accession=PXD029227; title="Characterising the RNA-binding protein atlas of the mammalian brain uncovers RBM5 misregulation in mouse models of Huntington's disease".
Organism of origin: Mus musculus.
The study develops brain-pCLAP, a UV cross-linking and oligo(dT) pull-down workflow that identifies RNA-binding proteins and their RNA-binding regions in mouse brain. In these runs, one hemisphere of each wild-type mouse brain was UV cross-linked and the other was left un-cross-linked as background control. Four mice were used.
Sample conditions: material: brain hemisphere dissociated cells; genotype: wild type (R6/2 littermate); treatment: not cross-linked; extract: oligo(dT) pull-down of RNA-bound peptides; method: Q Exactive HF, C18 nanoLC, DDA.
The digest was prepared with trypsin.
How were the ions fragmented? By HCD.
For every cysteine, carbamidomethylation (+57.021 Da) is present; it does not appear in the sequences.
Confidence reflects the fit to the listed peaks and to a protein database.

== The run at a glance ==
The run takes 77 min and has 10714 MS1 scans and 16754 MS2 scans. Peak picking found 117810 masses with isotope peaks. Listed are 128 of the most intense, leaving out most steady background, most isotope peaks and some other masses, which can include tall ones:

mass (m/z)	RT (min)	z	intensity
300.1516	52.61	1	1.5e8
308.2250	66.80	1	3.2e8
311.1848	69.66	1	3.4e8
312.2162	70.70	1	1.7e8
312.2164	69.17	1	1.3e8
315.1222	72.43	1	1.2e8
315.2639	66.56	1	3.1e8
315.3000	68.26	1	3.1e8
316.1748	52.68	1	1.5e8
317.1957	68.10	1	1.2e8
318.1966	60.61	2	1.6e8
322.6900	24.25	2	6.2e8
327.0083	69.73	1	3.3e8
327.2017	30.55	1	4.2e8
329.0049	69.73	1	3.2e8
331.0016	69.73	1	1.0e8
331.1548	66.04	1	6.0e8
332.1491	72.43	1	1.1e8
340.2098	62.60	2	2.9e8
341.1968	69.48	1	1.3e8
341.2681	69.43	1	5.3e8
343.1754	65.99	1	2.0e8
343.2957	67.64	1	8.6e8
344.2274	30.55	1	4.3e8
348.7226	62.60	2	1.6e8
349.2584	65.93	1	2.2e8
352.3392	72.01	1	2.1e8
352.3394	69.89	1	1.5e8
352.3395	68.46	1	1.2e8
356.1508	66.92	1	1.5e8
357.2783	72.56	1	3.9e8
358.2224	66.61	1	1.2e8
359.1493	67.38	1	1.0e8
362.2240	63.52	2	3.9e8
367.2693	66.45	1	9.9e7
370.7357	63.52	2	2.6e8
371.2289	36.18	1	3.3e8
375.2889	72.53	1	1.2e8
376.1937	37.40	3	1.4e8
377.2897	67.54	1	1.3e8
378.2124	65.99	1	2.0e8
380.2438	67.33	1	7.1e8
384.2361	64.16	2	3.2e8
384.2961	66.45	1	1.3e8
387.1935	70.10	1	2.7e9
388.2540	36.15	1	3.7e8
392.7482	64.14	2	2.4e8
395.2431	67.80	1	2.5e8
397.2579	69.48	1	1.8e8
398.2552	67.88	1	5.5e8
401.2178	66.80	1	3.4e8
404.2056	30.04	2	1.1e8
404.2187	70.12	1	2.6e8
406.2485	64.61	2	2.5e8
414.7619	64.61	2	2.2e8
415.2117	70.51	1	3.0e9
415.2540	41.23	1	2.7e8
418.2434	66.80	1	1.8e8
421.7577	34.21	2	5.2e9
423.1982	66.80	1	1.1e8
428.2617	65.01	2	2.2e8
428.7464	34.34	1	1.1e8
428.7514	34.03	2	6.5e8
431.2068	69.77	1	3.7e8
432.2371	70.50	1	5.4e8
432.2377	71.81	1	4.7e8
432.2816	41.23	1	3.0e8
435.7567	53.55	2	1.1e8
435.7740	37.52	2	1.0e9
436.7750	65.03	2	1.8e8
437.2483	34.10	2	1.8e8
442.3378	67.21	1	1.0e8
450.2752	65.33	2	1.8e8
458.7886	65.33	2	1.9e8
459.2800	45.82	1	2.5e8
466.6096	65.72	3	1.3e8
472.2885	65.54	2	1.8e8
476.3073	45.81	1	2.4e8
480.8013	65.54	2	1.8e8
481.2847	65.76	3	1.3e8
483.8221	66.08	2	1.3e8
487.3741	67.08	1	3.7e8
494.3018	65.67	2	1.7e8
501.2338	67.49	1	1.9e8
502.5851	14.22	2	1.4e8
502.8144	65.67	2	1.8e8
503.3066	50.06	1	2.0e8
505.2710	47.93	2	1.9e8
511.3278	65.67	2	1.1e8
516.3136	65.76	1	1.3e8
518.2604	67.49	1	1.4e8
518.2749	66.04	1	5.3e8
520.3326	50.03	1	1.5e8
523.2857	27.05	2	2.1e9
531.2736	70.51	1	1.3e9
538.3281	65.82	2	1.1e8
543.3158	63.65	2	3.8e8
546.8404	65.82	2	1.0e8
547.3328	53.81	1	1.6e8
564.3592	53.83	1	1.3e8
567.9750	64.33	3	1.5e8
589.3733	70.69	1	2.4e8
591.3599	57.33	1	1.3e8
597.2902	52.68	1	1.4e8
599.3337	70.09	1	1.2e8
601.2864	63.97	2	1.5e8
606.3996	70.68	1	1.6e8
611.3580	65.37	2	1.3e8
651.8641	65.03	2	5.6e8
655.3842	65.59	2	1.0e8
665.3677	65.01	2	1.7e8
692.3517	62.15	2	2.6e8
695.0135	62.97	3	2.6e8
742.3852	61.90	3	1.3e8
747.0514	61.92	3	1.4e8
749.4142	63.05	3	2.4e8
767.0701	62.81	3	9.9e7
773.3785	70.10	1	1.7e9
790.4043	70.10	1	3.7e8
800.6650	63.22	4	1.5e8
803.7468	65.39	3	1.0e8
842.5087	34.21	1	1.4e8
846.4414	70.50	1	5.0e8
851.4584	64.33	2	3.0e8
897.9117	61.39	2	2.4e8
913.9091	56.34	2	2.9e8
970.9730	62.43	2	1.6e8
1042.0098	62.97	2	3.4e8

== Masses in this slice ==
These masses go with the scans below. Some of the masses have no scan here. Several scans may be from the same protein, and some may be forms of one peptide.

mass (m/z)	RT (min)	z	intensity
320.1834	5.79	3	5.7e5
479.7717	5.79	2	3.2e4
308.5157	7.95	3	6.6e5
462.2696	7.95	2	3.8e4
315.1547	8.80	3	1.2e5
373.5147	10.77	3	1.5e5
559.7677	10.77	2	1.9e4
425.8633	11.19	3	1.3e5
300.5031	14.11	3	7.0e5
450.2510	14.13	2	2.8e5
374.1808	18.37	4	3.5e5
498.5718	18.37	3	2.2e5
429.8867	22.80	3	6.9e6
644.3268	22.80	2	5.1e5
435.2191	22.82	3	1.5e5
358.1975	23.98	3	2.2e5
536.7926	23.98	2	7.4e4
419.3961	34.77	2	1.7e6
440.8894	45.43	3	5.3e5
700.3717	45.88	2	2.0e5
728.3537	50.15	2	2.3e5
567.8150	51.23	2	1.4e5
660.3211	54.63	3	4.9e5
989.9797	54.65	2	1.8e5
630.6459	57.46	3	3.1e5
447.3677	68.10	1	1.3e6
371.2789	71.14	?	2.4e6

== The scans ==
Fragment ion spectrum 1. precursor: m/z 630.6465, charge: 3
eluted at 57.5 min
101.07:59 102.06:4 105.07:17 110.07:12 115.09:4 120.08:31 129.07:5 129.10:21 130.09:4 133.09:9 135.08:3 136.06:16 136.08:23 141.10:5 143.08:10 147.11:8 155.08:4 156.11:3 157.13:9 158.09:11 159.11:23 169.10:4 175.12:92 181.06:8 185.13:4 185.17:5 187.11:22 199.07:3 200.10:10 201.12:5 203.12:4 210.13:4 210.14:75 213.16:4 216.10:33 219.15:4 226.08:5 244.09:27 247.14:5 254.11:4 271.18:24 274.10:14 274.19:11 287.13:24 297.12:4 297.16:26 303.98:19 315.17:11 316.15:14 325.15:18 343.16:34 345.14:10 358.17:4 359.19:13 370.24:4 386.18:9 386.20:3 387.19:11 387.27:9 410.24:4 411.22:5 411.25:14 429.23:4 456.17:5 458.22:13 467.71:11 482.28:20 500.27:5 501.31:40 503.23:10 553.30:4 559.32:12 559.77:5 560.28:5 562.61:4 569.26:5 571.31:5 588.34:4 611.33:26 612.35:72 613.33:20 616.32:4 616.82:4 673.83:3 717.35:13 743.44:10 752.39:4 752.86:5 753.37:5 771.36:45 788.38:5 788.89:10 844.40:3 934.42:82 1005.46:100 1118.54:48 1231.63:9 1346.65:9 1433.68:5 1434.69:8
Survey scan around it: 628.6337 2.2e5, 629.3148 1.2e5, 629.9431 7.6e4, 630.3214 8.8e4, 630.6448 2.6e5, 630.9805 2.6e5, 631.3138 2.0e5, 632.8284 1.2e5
Sequences that fit:
1. VSQAASDLLAYCEAHVR (confident, 99%)
Identified fragments:
y8	1005.46
y1	175.12
y7	934.42
imm(Q)	101.07
y9	1118.54
y6	771.36
internal SQ	216.10
y5	611.33
b3-H2O	297.16
internal SQA	287.13
imm(Y)	136.08
a2	159.11
b2	187.11
y4	482.28
y3	411.25
internal ASD	274.10
internal SDL	316.15
y12^2+	717.35
imm(H)	110.07
y1-NH3	158.09
y7^2+	467.71
b3	315.17
internal ASDL	387.19
y2	274.19
internal QA	200.10
y8^2+	503.23
internal AA	143.08
internal AASD	345.14
y10	1231.63
y11	1346.65
internal LA-CO	157.13
y6^2+	386.18
y9^2+ isotope	560.28
y13^2+ isotope	753.37
y13^2+	752.86
y14^2+	788.38
y9^2+	559.77
y12	1433.68
b2-H2O	169.10
imm(E)	102.06
internal SDLL	429.23
y10^2+ isotope	616.82
internal LA	185.13
internal SQAA	358.17
internal AA-CO	115.09
y10^2+	616.32
b4	386.20
y11^2+	673.83

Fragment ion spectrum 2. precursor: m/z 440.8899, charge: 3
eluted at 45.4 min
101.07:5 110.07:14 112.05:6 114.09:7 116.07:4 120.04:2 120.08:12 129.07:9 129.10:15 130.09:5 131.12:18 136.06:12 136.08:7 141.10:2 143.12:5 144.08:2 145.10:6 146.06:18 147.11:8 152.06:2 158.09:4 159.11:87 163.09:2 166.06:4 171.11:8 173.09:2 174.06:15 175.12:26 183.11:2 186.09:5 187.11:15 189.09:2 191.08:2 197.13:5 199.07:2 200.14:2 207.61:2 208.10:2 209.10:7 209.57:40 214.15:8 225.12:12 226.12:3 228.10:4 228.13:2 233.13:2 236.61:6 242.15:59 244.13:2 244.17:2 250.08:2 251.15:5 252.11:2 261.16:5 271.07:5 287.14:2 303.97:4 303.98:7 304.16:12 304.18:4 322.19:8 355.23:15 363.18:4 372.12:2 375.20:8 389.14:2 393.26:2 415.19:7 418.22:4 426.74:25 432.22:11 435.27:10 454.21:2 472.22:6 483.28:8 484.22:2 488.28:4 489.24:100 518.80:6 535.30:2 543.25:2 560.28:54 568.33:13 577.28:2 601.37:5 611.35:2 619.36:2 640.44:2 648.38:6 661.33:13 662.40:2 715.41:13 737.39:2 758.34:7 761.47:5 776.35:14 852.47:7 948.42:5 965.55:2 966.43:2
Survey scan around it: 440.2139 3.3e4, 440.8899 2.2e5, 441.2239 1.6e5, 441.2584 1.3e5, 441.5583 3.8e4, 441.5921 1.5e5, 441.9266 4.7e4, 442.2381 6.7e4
Sequences that fit:
1. LQIW(+3.99)DTAGQER (likely, 65%)
2. LQLW(+3.99)DTAGQER (unlikely, 25%)
Mass alone cannot separate the I and L versions.
Identified fragments under the best match:
y4	489.24
b2	242.15
y5	560.28
y1	175.12
b3	355.23
y7	776.35
y6	661.33
y2	304.16
b2-NH3	225.12
y3	432.22
a2	214.15
y3-NH3	415.19
y7-H2O	758.34
y4-NH3	472.22
y4-NH3^2+	236.61
imm(Q)	101.07
y8-H2O	948.42
y1-NH3	158.09
y2-NH3	287.14
y8	966.43
y3-H2O^2+	207.61
y5-NH3	543.25

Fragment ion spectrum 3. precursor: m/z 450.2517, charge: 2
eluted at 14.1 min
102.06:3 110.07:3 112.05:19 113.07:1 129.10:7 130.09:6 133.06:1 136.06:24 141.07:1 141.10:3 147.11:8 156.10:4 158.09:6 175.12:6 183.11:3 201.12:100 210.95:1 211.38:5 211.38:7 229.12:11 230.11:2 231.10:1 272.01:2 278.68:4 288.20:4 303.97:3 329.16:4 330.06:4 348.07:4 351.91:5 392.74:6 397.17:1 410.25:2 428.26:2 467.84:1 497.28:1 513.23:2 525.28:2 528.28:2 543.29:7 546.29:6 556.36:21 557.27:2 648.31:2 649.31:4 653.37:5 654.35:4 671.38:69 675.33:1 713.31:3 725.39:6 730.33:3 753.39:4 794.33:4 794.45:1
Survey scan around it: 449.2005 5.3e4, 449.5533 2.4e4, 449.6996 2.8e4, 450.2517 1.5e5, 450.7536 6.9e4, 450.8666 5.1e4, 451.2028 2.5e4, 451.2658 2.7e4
Sequences that fit:
1. DIDGRPVK (confident, 99%)
Identified fragments:
a2	201.12
y6	671.38
y5	556.36
b2	229.12
y1	147.11
y1-H2O	129.10
y1-NH3	130.09
y7^2+	392.74
a7	725.39
y6-H2O	653.37
internal DGR	329.16
y5^2+	278.68
y6-NH3	654.35
b7	753.39
internal GRPV	410.25
b5	557.27

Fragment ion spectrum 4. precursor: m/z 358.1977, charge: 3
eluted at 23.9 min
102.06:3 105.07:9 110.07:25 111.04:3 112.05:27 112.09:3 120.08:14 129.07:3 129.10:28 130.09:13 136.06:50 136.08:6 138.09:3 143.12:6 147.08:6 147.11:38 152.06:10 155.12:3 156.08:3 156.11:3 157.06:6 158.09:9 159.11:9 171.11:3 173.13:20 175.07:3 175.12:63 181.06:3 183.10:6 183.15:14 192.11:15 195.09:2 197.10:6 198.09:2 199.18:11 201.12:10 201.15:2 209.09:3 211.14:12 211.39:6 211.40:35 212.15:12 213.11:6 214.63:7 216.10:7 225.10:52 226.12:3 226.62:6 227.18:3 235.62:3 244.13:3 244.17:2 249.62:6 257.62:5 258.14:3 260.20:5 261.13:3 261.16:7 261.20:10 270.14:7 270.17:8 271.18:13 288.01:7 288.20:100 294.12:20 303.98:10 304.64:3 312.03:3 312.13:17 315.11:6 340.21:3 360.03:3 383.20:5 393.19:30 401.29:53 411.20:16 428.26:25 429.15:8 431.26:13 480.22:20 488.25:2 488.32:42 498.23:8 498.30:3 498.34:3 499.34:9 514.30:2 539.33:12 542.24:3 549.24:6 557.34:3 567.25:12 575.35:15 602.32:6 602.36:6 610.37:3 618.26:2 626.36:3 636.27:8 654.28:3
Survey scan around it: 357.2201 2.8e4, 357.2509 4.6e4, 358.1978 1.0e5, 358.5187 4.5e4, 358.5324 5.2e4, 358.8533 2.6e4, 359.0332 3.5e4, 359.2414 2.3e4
Sequences that fit:
1. SHSVSSSILR (confident, 99%)
Identified fragments:
y2	288.20
y1	175.12
y3	401.29
b2	225.10
y4	488.32
imm(H)	110.07
internal SI-CO	173.13
b3-H2O	294.12
b5-H2O	480.22
b3	312.13
b4	411.20
y5	575.35
y2-NH3	271.18
b6-H2O	567.25
internal IL-CO	199.18
internal SI	201.12
y1-NH3	158.09
b5	498.23
internal SS-CO	147.08
a2	197.10
internal SS-H2O	157.06
b5^2+	249.62
a4	383.20
imm(R-NH3)	112.09
y5-H2O	557.34
internal IL	227.18
internal SS	175.07
b7-H2O	654.28
y3^2+	201.15

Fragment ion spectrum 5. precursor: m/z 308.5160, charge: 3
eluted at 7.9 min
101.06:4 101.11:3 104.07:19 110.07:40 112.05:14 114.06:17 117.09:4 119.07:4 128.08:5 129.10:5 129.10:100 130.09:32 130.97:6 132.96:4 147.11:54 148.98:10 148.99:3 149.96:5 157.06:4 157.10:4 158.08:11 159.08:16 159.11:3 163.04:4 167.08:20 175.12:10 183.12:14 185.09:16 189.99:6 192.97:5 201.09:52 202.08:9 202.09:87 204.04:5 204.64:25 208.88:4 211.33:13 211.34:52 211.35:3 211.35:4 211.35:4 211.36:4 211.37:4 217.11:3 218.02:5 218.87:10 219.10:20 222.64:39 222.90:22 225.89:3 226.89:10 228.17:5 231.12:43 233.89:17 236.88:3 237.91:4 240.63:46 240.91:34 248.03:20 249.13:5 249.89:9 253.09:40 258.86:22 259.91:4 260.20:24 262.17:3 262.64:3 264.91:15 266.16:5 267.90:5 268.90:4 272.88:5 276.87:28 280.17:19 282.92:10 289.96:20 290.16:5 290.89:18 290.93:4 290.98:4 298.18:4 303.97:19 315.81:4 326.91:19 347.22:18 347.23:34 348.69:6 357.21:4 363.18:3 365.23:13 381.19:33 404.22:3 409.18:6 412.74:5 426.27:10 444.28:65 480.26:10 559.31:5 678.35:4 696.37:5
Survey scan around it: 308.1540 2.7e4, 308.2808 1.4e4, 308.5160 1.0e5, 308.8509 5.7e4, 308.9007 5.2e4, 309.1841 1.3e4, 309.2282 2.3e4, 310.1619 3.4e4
Sequences that fit:
1. VKHDPSLK (confident, 99%)
Identified fragments:
y1-H2O	129.10
y4	444.28
y1	147.11
b4^2+	240.63
imm(H)	110.07
y4^2+	222.64
y3	347.23
internal KHD	381.19
y1-NH3	130.09
y2	260.20
internal PSL-H2O	280.17
b3-H2O	347.22
b3^2+	183.12
b3	365.23
y4-H2O	426.27
b4	480.26
y6^2+	348.69
b2	228.17
y6	696.37
y5	559.31
y7^2+	412.74
internal PSL	298.18
y6-H2O	678.35
imm(K)	101.11
y7-NH3^2+	404.22

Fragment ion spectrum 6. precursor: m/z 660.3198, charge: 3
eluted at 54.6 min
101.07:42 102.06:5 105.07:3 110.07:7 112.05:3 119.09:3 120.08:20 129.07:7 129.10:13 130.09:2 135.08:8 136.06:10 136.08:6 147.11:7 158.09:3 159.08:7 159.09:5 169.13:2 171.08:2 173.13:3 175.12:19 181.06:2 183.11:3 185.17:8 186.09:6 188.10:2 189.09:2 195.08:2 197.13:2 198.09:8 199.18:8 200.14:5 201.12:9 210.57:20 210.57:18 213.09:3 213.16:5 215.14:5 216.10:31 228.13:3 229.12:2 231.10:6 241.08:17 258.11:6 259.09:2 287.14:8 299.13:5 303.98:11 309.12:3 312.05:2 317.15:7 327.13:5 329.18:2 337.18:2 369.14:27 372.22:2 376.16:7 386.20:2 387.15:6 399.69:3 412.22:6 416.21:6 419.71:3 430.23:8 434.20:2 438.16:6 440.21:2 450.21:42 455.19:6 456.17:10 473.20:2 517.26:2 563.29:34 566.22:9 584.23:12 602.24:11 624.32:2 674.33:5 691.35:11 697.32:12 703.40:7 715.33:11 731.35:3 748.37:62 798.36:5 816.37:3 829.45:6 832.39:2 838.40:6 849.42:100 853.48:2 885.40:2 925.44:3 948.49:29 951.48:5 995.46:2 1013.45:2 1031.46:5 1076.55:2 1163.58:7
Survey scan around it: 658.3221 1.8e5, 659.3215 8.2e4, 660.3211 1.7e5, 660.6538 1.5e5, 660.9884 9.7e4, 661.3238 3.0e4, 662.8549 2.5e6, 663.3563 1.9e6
Sequences that fit:
1. EEQSQITSQVTGQIGW(+31.99)R (probable, 90%)
Identified fragments:
y7	849.42
y6	748.37
y3	450.21
imm(Q)	101.07
y4	563.29
internal QS	216.10
y8	948.49
b3-H2O	369.14
y1	175.12
b2-H2O	241.08
b5-H2O	584.23
b6-H2O	697.32
b6	715.33
y5	691.35
b5	602.24
b4-H2O	456.17
internal VT	201.12
internal SQIT	430.23
internal QS-H2O	198.09
internal TGQ	287.14
internal TSQ	317.15
y10	1163.58
internal TG	159.08
y2-NH3	376.16
internal EQ	258.11
internal GQ	186.09
b3	387.15
y7-H2O^2+	416.21
a2	231.10
internal QV-CO	200.14
imm(W)	159.09
internal TSQ-H2O	299.13
internal IT	215.14
y5-NH3	674.33
b9	1031.46
a1	102.06
b7-H2O	798.36
b7	816.37
internal VT-CO	173.13
y6-NH3	731.35
y1-NH3	158.09
internal VT-H2O	183.11
internal QV	228.13
y9	1076.55
y7-NH3	832.39
internal TS	189.09
internal EQSQ	473.20
internal TS-H2O	171.08
internal QS-CO	188.10
internal IT-H2O	197.13
b9-H2O	1013.45
internal SQI	329.18
internal QVTG	386.20
b2	259.09
b8-H2O	885.40

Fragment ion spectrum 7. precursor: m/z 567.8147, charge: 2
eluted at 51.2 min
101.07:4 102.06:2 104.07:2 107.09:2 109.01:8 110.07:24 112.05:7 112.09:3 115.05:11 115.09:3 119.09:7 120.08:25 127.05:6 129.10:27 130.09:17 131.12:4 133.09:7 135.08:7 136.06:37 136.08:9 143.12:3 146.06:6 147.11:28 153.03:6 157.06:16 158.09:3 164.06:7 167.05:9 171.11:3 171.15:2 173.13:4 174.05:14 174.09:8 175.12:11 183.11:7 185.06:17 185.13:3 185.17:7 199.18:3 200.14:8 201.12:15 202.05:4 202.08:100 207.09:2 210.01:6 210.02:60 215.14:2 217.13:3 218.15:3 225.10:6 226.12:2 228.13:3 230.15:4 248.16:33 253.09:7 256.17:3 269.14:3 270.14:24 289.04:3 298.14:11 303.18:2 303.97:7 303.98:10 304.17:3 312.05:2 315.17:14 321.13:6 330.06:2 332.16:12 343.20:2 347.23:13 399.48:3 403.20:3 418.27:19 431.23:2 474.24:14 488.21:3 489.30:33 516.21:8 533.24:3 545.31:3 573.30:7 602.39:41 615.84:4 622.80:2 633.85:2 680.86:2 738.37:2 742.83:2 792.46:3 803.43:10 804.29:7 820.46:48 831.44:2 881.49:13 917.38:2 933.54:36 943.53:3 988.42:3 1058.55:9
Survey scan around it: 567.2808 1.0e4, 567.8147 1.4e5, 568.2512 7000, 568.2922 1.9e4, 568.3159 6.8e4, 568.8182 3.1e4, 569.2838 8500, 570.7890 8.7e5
Sequences that fit:
1. SNIW(+31.99)LAAVTK (probable, 90%)
Identified fragments:
b2	202.08
y7	820.46
y6	602.39
y8	933.54
y5	489.30
y2	248.16
y1	147.11
y1-H2O	129.10
y4	418.27
y1-NH3	130.09
b2-NH3	185.06
internal VT	201.12
b3	315.17
internal W(+31.99)LAA	474.24
y3	347.23
internal IW(+31.99)	332.16
b3-NH3	298.14
y7-NH3	803.43
a2	174.09
b4-NH3	516.21
internal NI-CO	200.14
internal VT-H2O	183.11
y2-H2O	230.15
internal VT-CO	173.13
internal IW(+31.99)-CO	304.17
internal W(+31.99)LA	403.20
internal LA	185.13
b4	533.24
internal LAA	256.17
internal AV	171.11
internal AV-CO	143.12
internal NI	228.13
internal AAVT	343.20

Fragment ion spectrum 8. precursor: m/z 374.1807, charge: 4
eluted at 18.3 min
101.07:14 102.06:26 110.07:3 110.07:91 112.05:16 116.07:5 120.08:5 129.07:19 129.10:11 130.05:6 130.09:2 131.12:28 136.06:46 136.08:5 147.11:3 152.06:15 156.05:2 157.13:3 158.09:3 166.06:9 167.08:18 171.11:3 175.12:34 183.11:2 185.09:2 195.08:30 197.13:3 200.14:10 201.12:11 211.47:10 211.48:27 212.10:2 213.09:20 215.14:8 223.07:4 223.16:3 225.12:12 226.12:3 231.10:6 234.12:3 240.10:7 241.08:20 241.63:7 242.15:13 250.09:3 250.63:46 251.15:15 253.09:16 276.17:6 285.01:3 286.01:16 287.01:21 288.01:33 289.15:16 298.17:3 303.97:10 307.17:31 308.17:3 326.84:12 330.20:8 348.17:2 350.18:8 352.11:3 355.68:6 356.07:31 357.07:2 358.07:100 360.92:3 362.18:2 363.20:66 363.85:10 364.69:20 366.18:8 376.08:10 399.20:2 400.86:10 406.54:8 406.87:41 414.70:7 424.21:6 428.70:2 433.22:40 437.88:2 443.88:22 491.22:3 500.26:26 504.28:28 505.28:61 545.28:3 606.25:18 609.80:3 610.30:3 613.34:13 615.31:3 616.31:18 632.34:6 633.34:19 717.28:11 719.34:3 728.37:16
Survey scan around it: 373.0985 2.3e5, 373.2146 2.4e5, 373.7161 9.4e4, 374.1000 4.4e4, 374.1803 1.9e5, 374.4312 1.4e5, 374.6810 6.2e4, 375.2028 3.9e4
Sequences that fit:
1. EEQELHDIHSTR (confident, 99%)
Identified fragments:
imm(H)	110.07
y3	363.20
y4^2+	250.63
y7^2+	433.22
y1	175.12
y5^2+	307.17
y4	500.26
a1	102.06
y6^2+	364.69
b2-H2O	241.08
y6	728.37
y7^3+	289.15
imm(Q)	101.07
y5	613.34
y8^3+	326.84
internal LHD	366.18
y4-H2O^2+	241.63
y2	276.17
a2	231.10
y7-H2O^2+	424.21
y6-H2O^2+	355.68
y5-H2O^2+	298.17
y9-H2O^2+	545.28
y10-NH3^2+ isotope	610.30
y1-NH3	158.09
y10-NH3^2+	609.80

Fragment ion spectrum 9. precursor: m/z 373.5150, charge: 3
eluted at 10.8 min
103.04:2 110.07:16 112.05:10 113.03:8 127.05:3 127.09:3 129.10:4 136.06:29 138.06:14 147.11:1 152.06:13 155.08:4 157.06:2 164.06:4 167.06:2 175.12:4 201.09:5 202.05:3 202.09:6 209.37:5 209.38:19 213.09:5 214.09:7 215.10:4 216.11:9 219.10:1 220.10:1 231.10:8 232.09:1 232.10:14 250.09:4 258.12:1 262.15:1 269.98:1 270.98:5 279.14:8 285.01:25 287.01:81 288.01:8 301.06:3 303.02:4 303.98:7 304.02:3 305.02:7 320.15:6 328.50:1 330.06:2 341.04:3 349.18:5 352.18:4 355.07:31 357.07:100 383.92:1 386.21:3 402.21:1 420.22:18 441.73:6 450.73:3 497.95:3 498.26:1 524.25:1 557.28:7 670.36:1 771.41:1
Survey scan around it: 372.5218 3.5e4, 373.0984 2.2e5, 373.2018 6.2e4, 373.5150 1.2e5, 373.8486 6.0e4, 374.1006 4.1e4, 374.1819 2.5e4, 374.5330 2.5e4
Sequences that fit:
1. AM(+15.99)ETLHASSR (probable, 90%)
Identified fragments:
y4	420.22
imm(H)	110.07
y5^2+	279.14
y5	557.28
y8-H2O^2+	441.73
y3	349.18
b2-CH4SO	155.08
precursor-CH4SO^3+	352.18
y1	175.12
y7^2+	386.21
y8^2+	450.73
b5-CH4SO	498.26
y6	670.36
y7	771.41
y4-H2O	402.21
y9^2+	524.25
y2	262.15

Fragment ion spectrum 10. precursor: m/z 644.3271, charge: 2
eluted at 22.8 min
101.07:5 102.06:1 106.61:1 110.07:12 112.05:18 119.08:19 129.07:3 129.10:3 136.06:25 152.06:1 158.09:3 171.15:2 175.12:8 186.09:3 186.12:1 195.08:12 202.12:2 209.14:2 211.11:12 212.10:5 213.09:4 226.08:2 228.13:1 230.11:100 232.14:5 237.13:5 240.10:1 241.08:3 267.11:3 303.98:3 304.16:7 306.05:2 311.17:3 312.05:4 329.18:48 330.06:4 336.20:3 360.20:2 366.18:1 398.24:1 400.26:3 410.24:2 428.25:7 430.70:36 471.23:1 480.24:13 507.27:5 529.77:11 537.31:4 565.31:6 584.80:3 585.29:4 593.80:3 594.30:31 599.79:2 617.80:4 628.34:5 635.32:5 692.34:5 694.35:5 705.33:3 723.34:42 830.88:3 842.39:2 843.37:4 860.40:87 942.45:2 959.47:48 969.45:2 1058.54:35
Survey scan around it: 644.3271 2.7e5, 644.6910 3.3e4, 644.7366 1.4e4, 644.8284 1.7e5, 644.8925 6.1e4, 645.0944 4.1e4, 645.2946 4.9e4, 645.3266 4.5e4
Sequences that fit:
1. TQVVHESFQGR (confident, 99%)
Identified fragments:
b2	230.11
y7	860.40
y8	959.47
b3	329.18
y6	723.34
y7^2+	430.70
y9	1058.54
y5	594.30
y8^2+	480.24
imm(H)	110.07
y9^2+	529.77
y1	175.12
b4	428.25
b5	565.31
b2-H2O	212.10
y4	507.27
imm(Q)	101.07
internal VH	237.13
precursor-H2O^2+	635.32
b6	694.35
y2	232.14
y10-NH3^2+	585.29
y7-NH3	843.37
a5	537.31
b2-NH3	213.09
internal QG	186.09
y1-NH3	158.09
y10-H2O^2+	584.80
internal HE	267.11
y10^2+	593.80
a4	400.26
y6-H2O	705.33
internal VVH	336.20
b3-H2O	311.17
b4-H2O	410.24
a2	202.12
y3	360.20
internal VH-CO	209.14
y8-NH3	942.45
y7-H2O	842.39
y8-H2O^2+	471.23
internal VHE	366.18
internal QV	228.13
imm(E)	102.06

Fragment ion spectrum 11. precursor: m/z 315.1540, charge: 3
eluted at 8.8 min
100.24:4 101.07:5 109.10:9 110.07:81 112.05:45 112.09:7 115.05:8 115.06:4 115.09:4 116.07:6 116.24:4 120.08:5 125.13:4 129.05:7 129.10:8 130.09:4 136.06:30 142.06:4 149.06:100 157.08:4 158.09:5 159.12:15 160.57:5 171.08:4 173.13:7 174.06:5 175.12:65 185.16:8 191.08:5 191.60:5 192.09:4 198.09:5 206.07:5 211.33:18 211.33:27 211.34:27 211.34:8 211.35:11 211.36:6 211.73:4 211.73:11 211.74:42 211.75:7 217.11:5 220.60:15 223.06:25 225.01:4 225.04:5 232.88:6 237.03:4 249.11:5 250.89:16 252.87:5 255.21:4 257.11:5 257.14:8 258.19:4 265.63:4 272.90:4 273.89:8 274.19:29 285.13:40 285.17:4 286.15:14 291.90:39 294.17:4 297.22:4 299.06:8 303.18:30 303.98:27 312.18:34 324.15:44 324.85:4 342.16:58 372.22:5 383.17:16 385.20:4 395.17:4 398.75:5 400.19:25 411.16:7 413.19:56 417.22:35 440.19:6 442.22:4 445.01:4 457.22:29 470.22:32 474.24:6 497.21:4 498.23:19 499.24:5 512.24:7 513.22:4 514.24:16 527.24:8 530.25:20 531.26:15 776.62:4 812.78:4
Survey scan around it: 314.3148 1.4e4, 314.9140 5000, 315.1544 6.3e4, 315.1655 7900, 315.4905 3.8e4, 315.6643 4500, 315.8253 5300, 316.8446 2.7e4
Sequences that fit:
1. HFGAGGNQR (confident, 99%)
Identified fragments:
imm(H)	110.07
y1	175.12
b3	342.16
b4	413.19
b3-H2O	324.15
b2	285.13
y3	417.22
b5	470.22
y2	303.18
y4-NH3	457.22
y3-NH3	400.19
y5-NH3	514.24
y5	531.26
y2-NH3	286.15
b6	527.24
a2	257.14
imm(R-NH3)	112.09
y4	474.24
imm(F)	120.08
y1-NH3	158.09
a6	499.24
imm(Q)	101.07
a4	385.20
a5	442.22
y2-H2O	285.17

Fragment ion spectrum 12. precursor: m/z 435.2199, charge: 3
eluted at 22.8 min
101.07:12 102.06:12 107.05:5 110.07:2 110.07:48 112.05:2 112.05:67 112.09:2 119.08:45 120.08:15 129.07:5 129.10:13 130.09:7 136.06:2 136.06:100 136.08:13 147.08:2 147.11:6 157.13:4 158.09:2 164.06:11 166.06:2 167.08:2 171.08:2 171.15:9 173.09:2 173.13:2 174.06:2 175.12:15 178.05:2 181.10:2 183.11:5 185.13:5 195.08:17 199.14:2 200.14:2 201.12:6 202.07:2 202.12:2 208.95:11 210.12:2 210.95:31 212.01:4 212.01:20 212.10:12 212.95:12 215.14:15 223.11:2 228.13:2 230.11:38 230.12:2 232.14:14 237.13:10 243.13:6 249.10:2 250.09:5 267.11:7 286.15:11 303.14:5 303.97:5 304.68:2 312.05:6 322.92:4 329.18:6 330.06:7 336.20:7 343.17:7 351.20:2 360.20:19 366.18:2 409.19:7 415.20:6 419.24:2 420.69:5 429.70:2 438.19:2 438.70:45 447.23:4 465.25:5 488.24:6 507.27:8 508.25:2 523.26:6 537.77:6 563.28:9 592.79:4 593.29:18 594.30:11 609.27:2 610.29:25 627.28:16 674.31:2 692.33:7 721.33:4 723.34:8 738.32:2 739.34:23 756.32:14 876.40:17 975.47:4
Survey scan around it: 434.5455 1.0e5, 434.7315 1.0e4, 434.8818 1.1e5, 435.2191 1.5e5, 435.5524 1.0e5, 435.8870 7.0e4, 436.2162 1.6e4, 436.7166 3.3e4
Sequences that fit: unassigned

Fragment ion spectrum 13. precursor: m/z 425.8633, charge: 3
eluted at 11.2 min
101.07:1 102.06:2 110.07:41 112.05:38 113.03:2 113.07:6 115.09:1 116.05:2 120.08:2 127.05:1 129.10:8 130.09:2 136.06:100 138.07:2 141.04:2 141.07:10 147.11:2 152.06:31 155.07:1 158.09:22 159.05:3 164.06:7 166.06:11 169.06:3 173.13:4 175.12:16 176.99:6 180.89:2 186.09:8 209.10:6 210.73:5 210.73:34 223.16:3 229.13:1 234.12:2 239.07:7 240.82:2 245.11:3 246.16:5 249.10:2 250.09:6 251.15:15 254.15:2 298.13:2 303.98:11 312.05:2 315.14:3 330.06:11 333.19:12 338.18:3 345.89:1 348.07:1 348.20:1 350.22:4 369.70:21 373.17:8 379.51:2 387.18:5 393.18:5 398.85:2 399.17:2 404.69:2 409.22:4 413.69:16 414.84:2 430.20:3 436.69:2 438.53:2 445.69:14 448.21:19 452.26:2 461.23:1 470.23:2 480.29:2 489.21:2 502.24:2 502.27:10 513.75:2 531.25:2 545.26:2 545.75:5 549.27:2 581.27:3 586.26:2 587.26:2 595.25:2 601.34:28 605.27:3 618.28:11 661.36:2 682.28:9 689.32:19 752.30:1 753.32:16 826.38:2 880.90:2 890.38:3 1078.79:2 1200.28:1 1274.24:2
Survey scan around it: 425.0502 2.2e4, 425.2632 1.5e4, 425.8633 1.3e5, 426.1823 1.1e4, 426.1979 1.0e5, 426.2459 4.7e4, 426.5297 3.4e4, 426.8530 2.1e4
Sequences that fit:
1. NASIHASM(+15.99)DSAR (confident, 99%)
Identified fragments:
imm(H)	110.07
a2	158.09
y7-CH4SO	689.32
y4	448.21
y1	175.12
y7	753.32
y8-CH4SO^2+	413.69
y8^2+	445.69
y3	333.19
y6-CH4SO	618.28
y6	682.28
b2	186.09
y2	246.16
y10^2+	545.75
internal ASIH	409.22
internal SIH	338.18
y8	890.38
y11^2+	581.27
y4-H2O	430.20
b2-NH3	169.06
y8-CH4SO	826.38
y11-CH4SO^2+	549.27
y9^2+	502.24
y10-CH4SO^2+	513.75
y9-CH4SO^2+	470.23
y5-CH4SO	531.25
y5^2+	298.13
y8-H2O^2+	436.69
y5	595.25
y2-NH3	229.13

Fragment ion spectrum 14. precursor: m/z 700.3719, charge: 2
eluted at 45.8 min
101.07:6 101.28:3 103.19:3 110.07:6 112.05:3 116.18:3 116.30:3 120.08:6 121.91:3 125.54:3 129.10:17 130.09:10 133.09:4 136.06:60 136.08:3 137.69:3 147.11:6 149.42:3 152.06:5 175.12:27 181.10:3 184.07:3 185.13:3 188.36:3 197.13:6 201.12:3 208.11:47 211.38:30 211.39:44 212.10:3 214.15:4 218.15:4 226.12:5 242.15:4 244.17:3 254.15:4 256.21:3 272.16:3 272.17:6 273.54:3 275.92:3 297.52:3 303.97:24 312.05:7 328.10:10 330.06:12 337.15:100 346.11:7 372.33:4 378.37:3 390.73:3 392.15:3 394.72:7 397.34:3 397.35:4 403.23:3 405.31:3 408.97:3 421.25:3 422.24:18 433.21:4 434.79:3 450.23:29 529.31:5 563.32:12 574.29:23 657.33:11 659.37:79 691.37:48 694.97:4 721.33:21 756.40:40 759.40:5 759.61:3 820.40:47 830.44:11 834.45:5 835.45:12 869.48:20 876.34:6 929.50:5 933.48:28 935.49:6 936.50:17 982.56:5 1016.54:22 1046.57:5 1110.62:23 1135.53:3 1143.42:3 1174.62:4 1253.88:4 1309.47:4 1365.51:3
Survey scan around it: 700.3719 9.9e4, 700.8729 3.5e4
Sequences that fit:
1. QPQLIVM(+15.99)GNLDR (confident, 99%)
Identified fragments:
b3-NH3	337.15
precursor-H2O^2+	691.37
b2-H2O	208.11
y7	820.40
y7-CH4SO	756.40
b4-NH3	450.23
y8	933.48
y1	175.12
y5	574.29
y10-CH4SO	1110.62
y6	721.33
y8-CH4SO	869.48
b5-NH3	563.32
y6-CH4SO	657.33
a1	101.07
y9-CH4SO	982.56
y9	1046.57
b2	226.12
y10	1174.62
y3	403.23

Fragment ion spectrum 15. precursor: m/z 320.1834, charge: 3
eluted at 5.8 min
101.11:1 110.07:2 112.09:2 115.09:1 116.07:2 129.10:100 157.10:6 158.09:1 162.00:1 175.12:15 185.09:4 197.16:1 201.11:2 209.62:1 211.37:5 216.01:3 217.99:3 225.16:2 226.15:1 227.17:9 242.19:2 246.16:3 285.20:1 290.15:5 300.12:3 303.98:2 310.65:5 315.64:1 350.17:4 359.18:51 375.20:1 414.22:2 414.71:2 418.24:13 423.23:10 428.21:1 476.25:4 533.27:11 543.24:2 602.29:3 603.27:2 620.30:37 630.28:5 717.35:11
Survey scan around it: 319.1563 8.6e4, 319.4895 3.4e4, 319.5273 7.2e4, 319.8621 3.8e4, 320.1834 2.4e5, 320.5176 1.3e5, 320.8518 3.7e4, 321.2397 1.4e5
Sequences that fit:
1. LKPSDKDR (confident, 99%)
Identified fragments:
y6^2+	359.18
y5	620.30
y1	175.12
y3	418.24
y6	717.35
y4	533.27
y7^2+	423.23
internal PS-CO	157.10
y5^2+	310.65
y2	290.15
internal PS	185.09
y6-H2O^2+	350.17
y5-H2O	602.29
internal PSD	300.12
y7-NH3^2+	414.71
b2-NH3	225.16
y3-NH3^2+	201.11
y7-H2O^2+	414.22
imm(R-NH3)	112.09
b2	242.19
internal PSDKD	543.24
y5-NH3	603.27
y3^2+	209.62
imm(K)	101.11
y1-NH3	158.09
internal KPSD	428.21
internal KP	226.15

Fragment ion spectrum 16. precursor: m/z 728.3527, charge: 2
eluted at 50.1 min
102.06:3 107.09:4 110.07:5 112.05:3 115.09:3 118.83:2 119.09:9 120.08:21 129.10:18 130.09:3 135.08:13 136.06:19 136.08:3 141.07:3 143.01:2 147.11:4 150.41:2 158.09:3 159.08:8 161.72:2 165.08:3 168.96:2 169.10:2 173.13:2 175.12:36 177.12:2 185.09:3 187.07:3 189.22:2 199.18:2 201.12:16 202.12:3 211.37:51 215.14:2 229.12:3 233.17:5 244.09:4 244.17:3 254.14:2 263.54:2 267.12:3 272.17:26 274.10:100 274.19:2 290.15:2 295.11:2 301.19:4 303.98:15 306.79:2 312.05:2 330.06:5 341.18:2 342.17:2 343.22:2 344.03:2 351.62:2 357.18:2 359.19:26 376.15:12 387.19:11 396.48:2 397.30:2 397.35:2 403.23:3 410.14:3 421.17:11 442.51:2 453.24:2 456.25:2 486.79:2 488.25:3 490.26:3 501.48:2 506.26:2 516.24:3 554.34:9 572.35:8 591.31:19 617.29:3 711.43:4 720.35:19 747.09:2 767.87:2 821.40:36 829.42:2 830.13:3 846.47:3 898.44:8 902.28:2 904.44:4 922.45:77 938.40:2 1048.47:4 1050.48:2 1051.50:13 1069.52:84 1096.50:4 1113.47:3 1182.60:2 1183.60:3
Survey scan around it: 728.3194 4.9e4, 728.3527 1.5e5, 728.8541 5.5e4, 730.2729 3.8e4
Sequences that fit:
1. TGDIFTTETSIDR (confident, 99%)
Identified fragments:
b3	274.10
y9	1069.52
y8	922.45
y1	175.12
y7	821.40
a4	359.19
imm(F)	120.08
y5	591.31
y6	720.35
internal SI	201.12
y9-H2O	1051.50
b4	387.19
b2	159.08
y8-H2O	904.44
y1-NH3	158.09
internal DI	229.12
y4	490.26
y10 isotope	1183.60
y3	403.23
b2-H2O	141.07
imm(E)	102.06
b5-H2O	516.24
b6-H2O	617.29
y10	1182.60
y2	290.15
internal SI-CO	173.13

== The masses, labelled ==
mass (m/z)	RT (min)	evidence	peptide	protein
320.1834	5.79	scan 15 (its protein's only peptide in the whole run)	LKPSDKDR	Prkca (rests on one peptide)
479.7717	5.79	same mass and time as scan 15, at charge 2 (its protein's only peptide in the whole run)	LKPSDKDR	Prkca (rests on one peptide)
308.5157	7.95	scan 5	VKHDPSLK	Nfasc
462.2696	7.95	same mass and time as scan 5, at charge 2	VKHDPSLK	Nfasc
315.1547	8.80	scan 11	HFGAGGNQR	Vps35
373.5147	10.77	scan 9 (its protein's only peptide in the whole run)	AM(+15.99)ETLHASSR	Gabbr2 (rests on one peptide)
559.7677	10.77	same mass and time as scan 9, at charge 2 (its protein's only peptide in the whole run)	AM(+15.99)ETLHASSR	Gabbr2 (rests on one peptide)
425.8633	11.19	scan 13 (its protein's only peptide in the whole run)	NASIHASM(+15.99)DSAR	Plppr4 (rests on one peptide)
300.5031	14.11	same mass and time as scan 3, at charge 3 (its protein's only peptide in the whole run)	DIDGRPVK	Dhrs1 (rests on one peptide)
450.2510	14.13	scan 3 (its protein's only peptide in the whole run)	DIDGRPVK	Dhrs1 (rests on one peptide)
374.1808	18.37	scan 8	EEQELHDIHSTR	Gpm6a
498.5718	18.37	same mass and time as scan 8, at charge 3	EEQELHDIHSTR	Gpm6a
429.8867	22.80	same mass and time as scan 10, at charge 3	TQVVHESFQGR	Mag
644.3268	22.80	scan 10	TQVVHESFQGR	Mag
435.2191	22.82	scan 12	not assigned	-
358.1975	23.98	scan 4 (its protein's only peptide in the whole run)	SHSVSSSILR	Ppp6r2 (rests on one peptide)
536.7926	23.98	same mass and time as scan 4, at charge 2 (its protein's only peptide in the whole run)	SHSVSSSILR	Ppp6r2 (rests on one peptide)
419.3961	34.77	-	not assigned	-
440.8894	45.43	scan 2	LQIW(+3.99)DTAGQER (I or L uncertain)	Rab6a (or a close relative)
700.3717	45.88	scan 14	QPQLIVM(+15.99)GNLDR	Pcdh1
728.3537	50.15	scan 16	TGDIFTTETSIDR	Pcdh1
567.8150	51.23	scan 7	SNIW(+31.99)LAAVTK	Ap2m1
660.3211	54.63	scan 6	EEQSQITSQVTGQIGW(+31.99)R	Ap2m1
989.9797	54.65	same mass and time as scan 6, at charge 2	EEQSQITSQVTGQIGW(+31.99)R	Ap2m1
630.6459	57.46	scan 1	VSQAASDLLAYCEAHVR	Gng4
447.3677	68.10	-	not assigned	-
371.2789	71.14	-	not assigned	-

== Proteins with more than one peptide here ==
- Scans 6 and 7: 2 peptides of AP-2 complex subunit mu (Ap2m1, P84091). These scans cover residues 61-70 and 146-162 of its 435 residues.
- Scans 14 and 16: 2 peptides of Protocadherin 1 (Pcdh1, Q8CFX3). These scans cover residues 83-95 and 207-218 of its 1038 residues.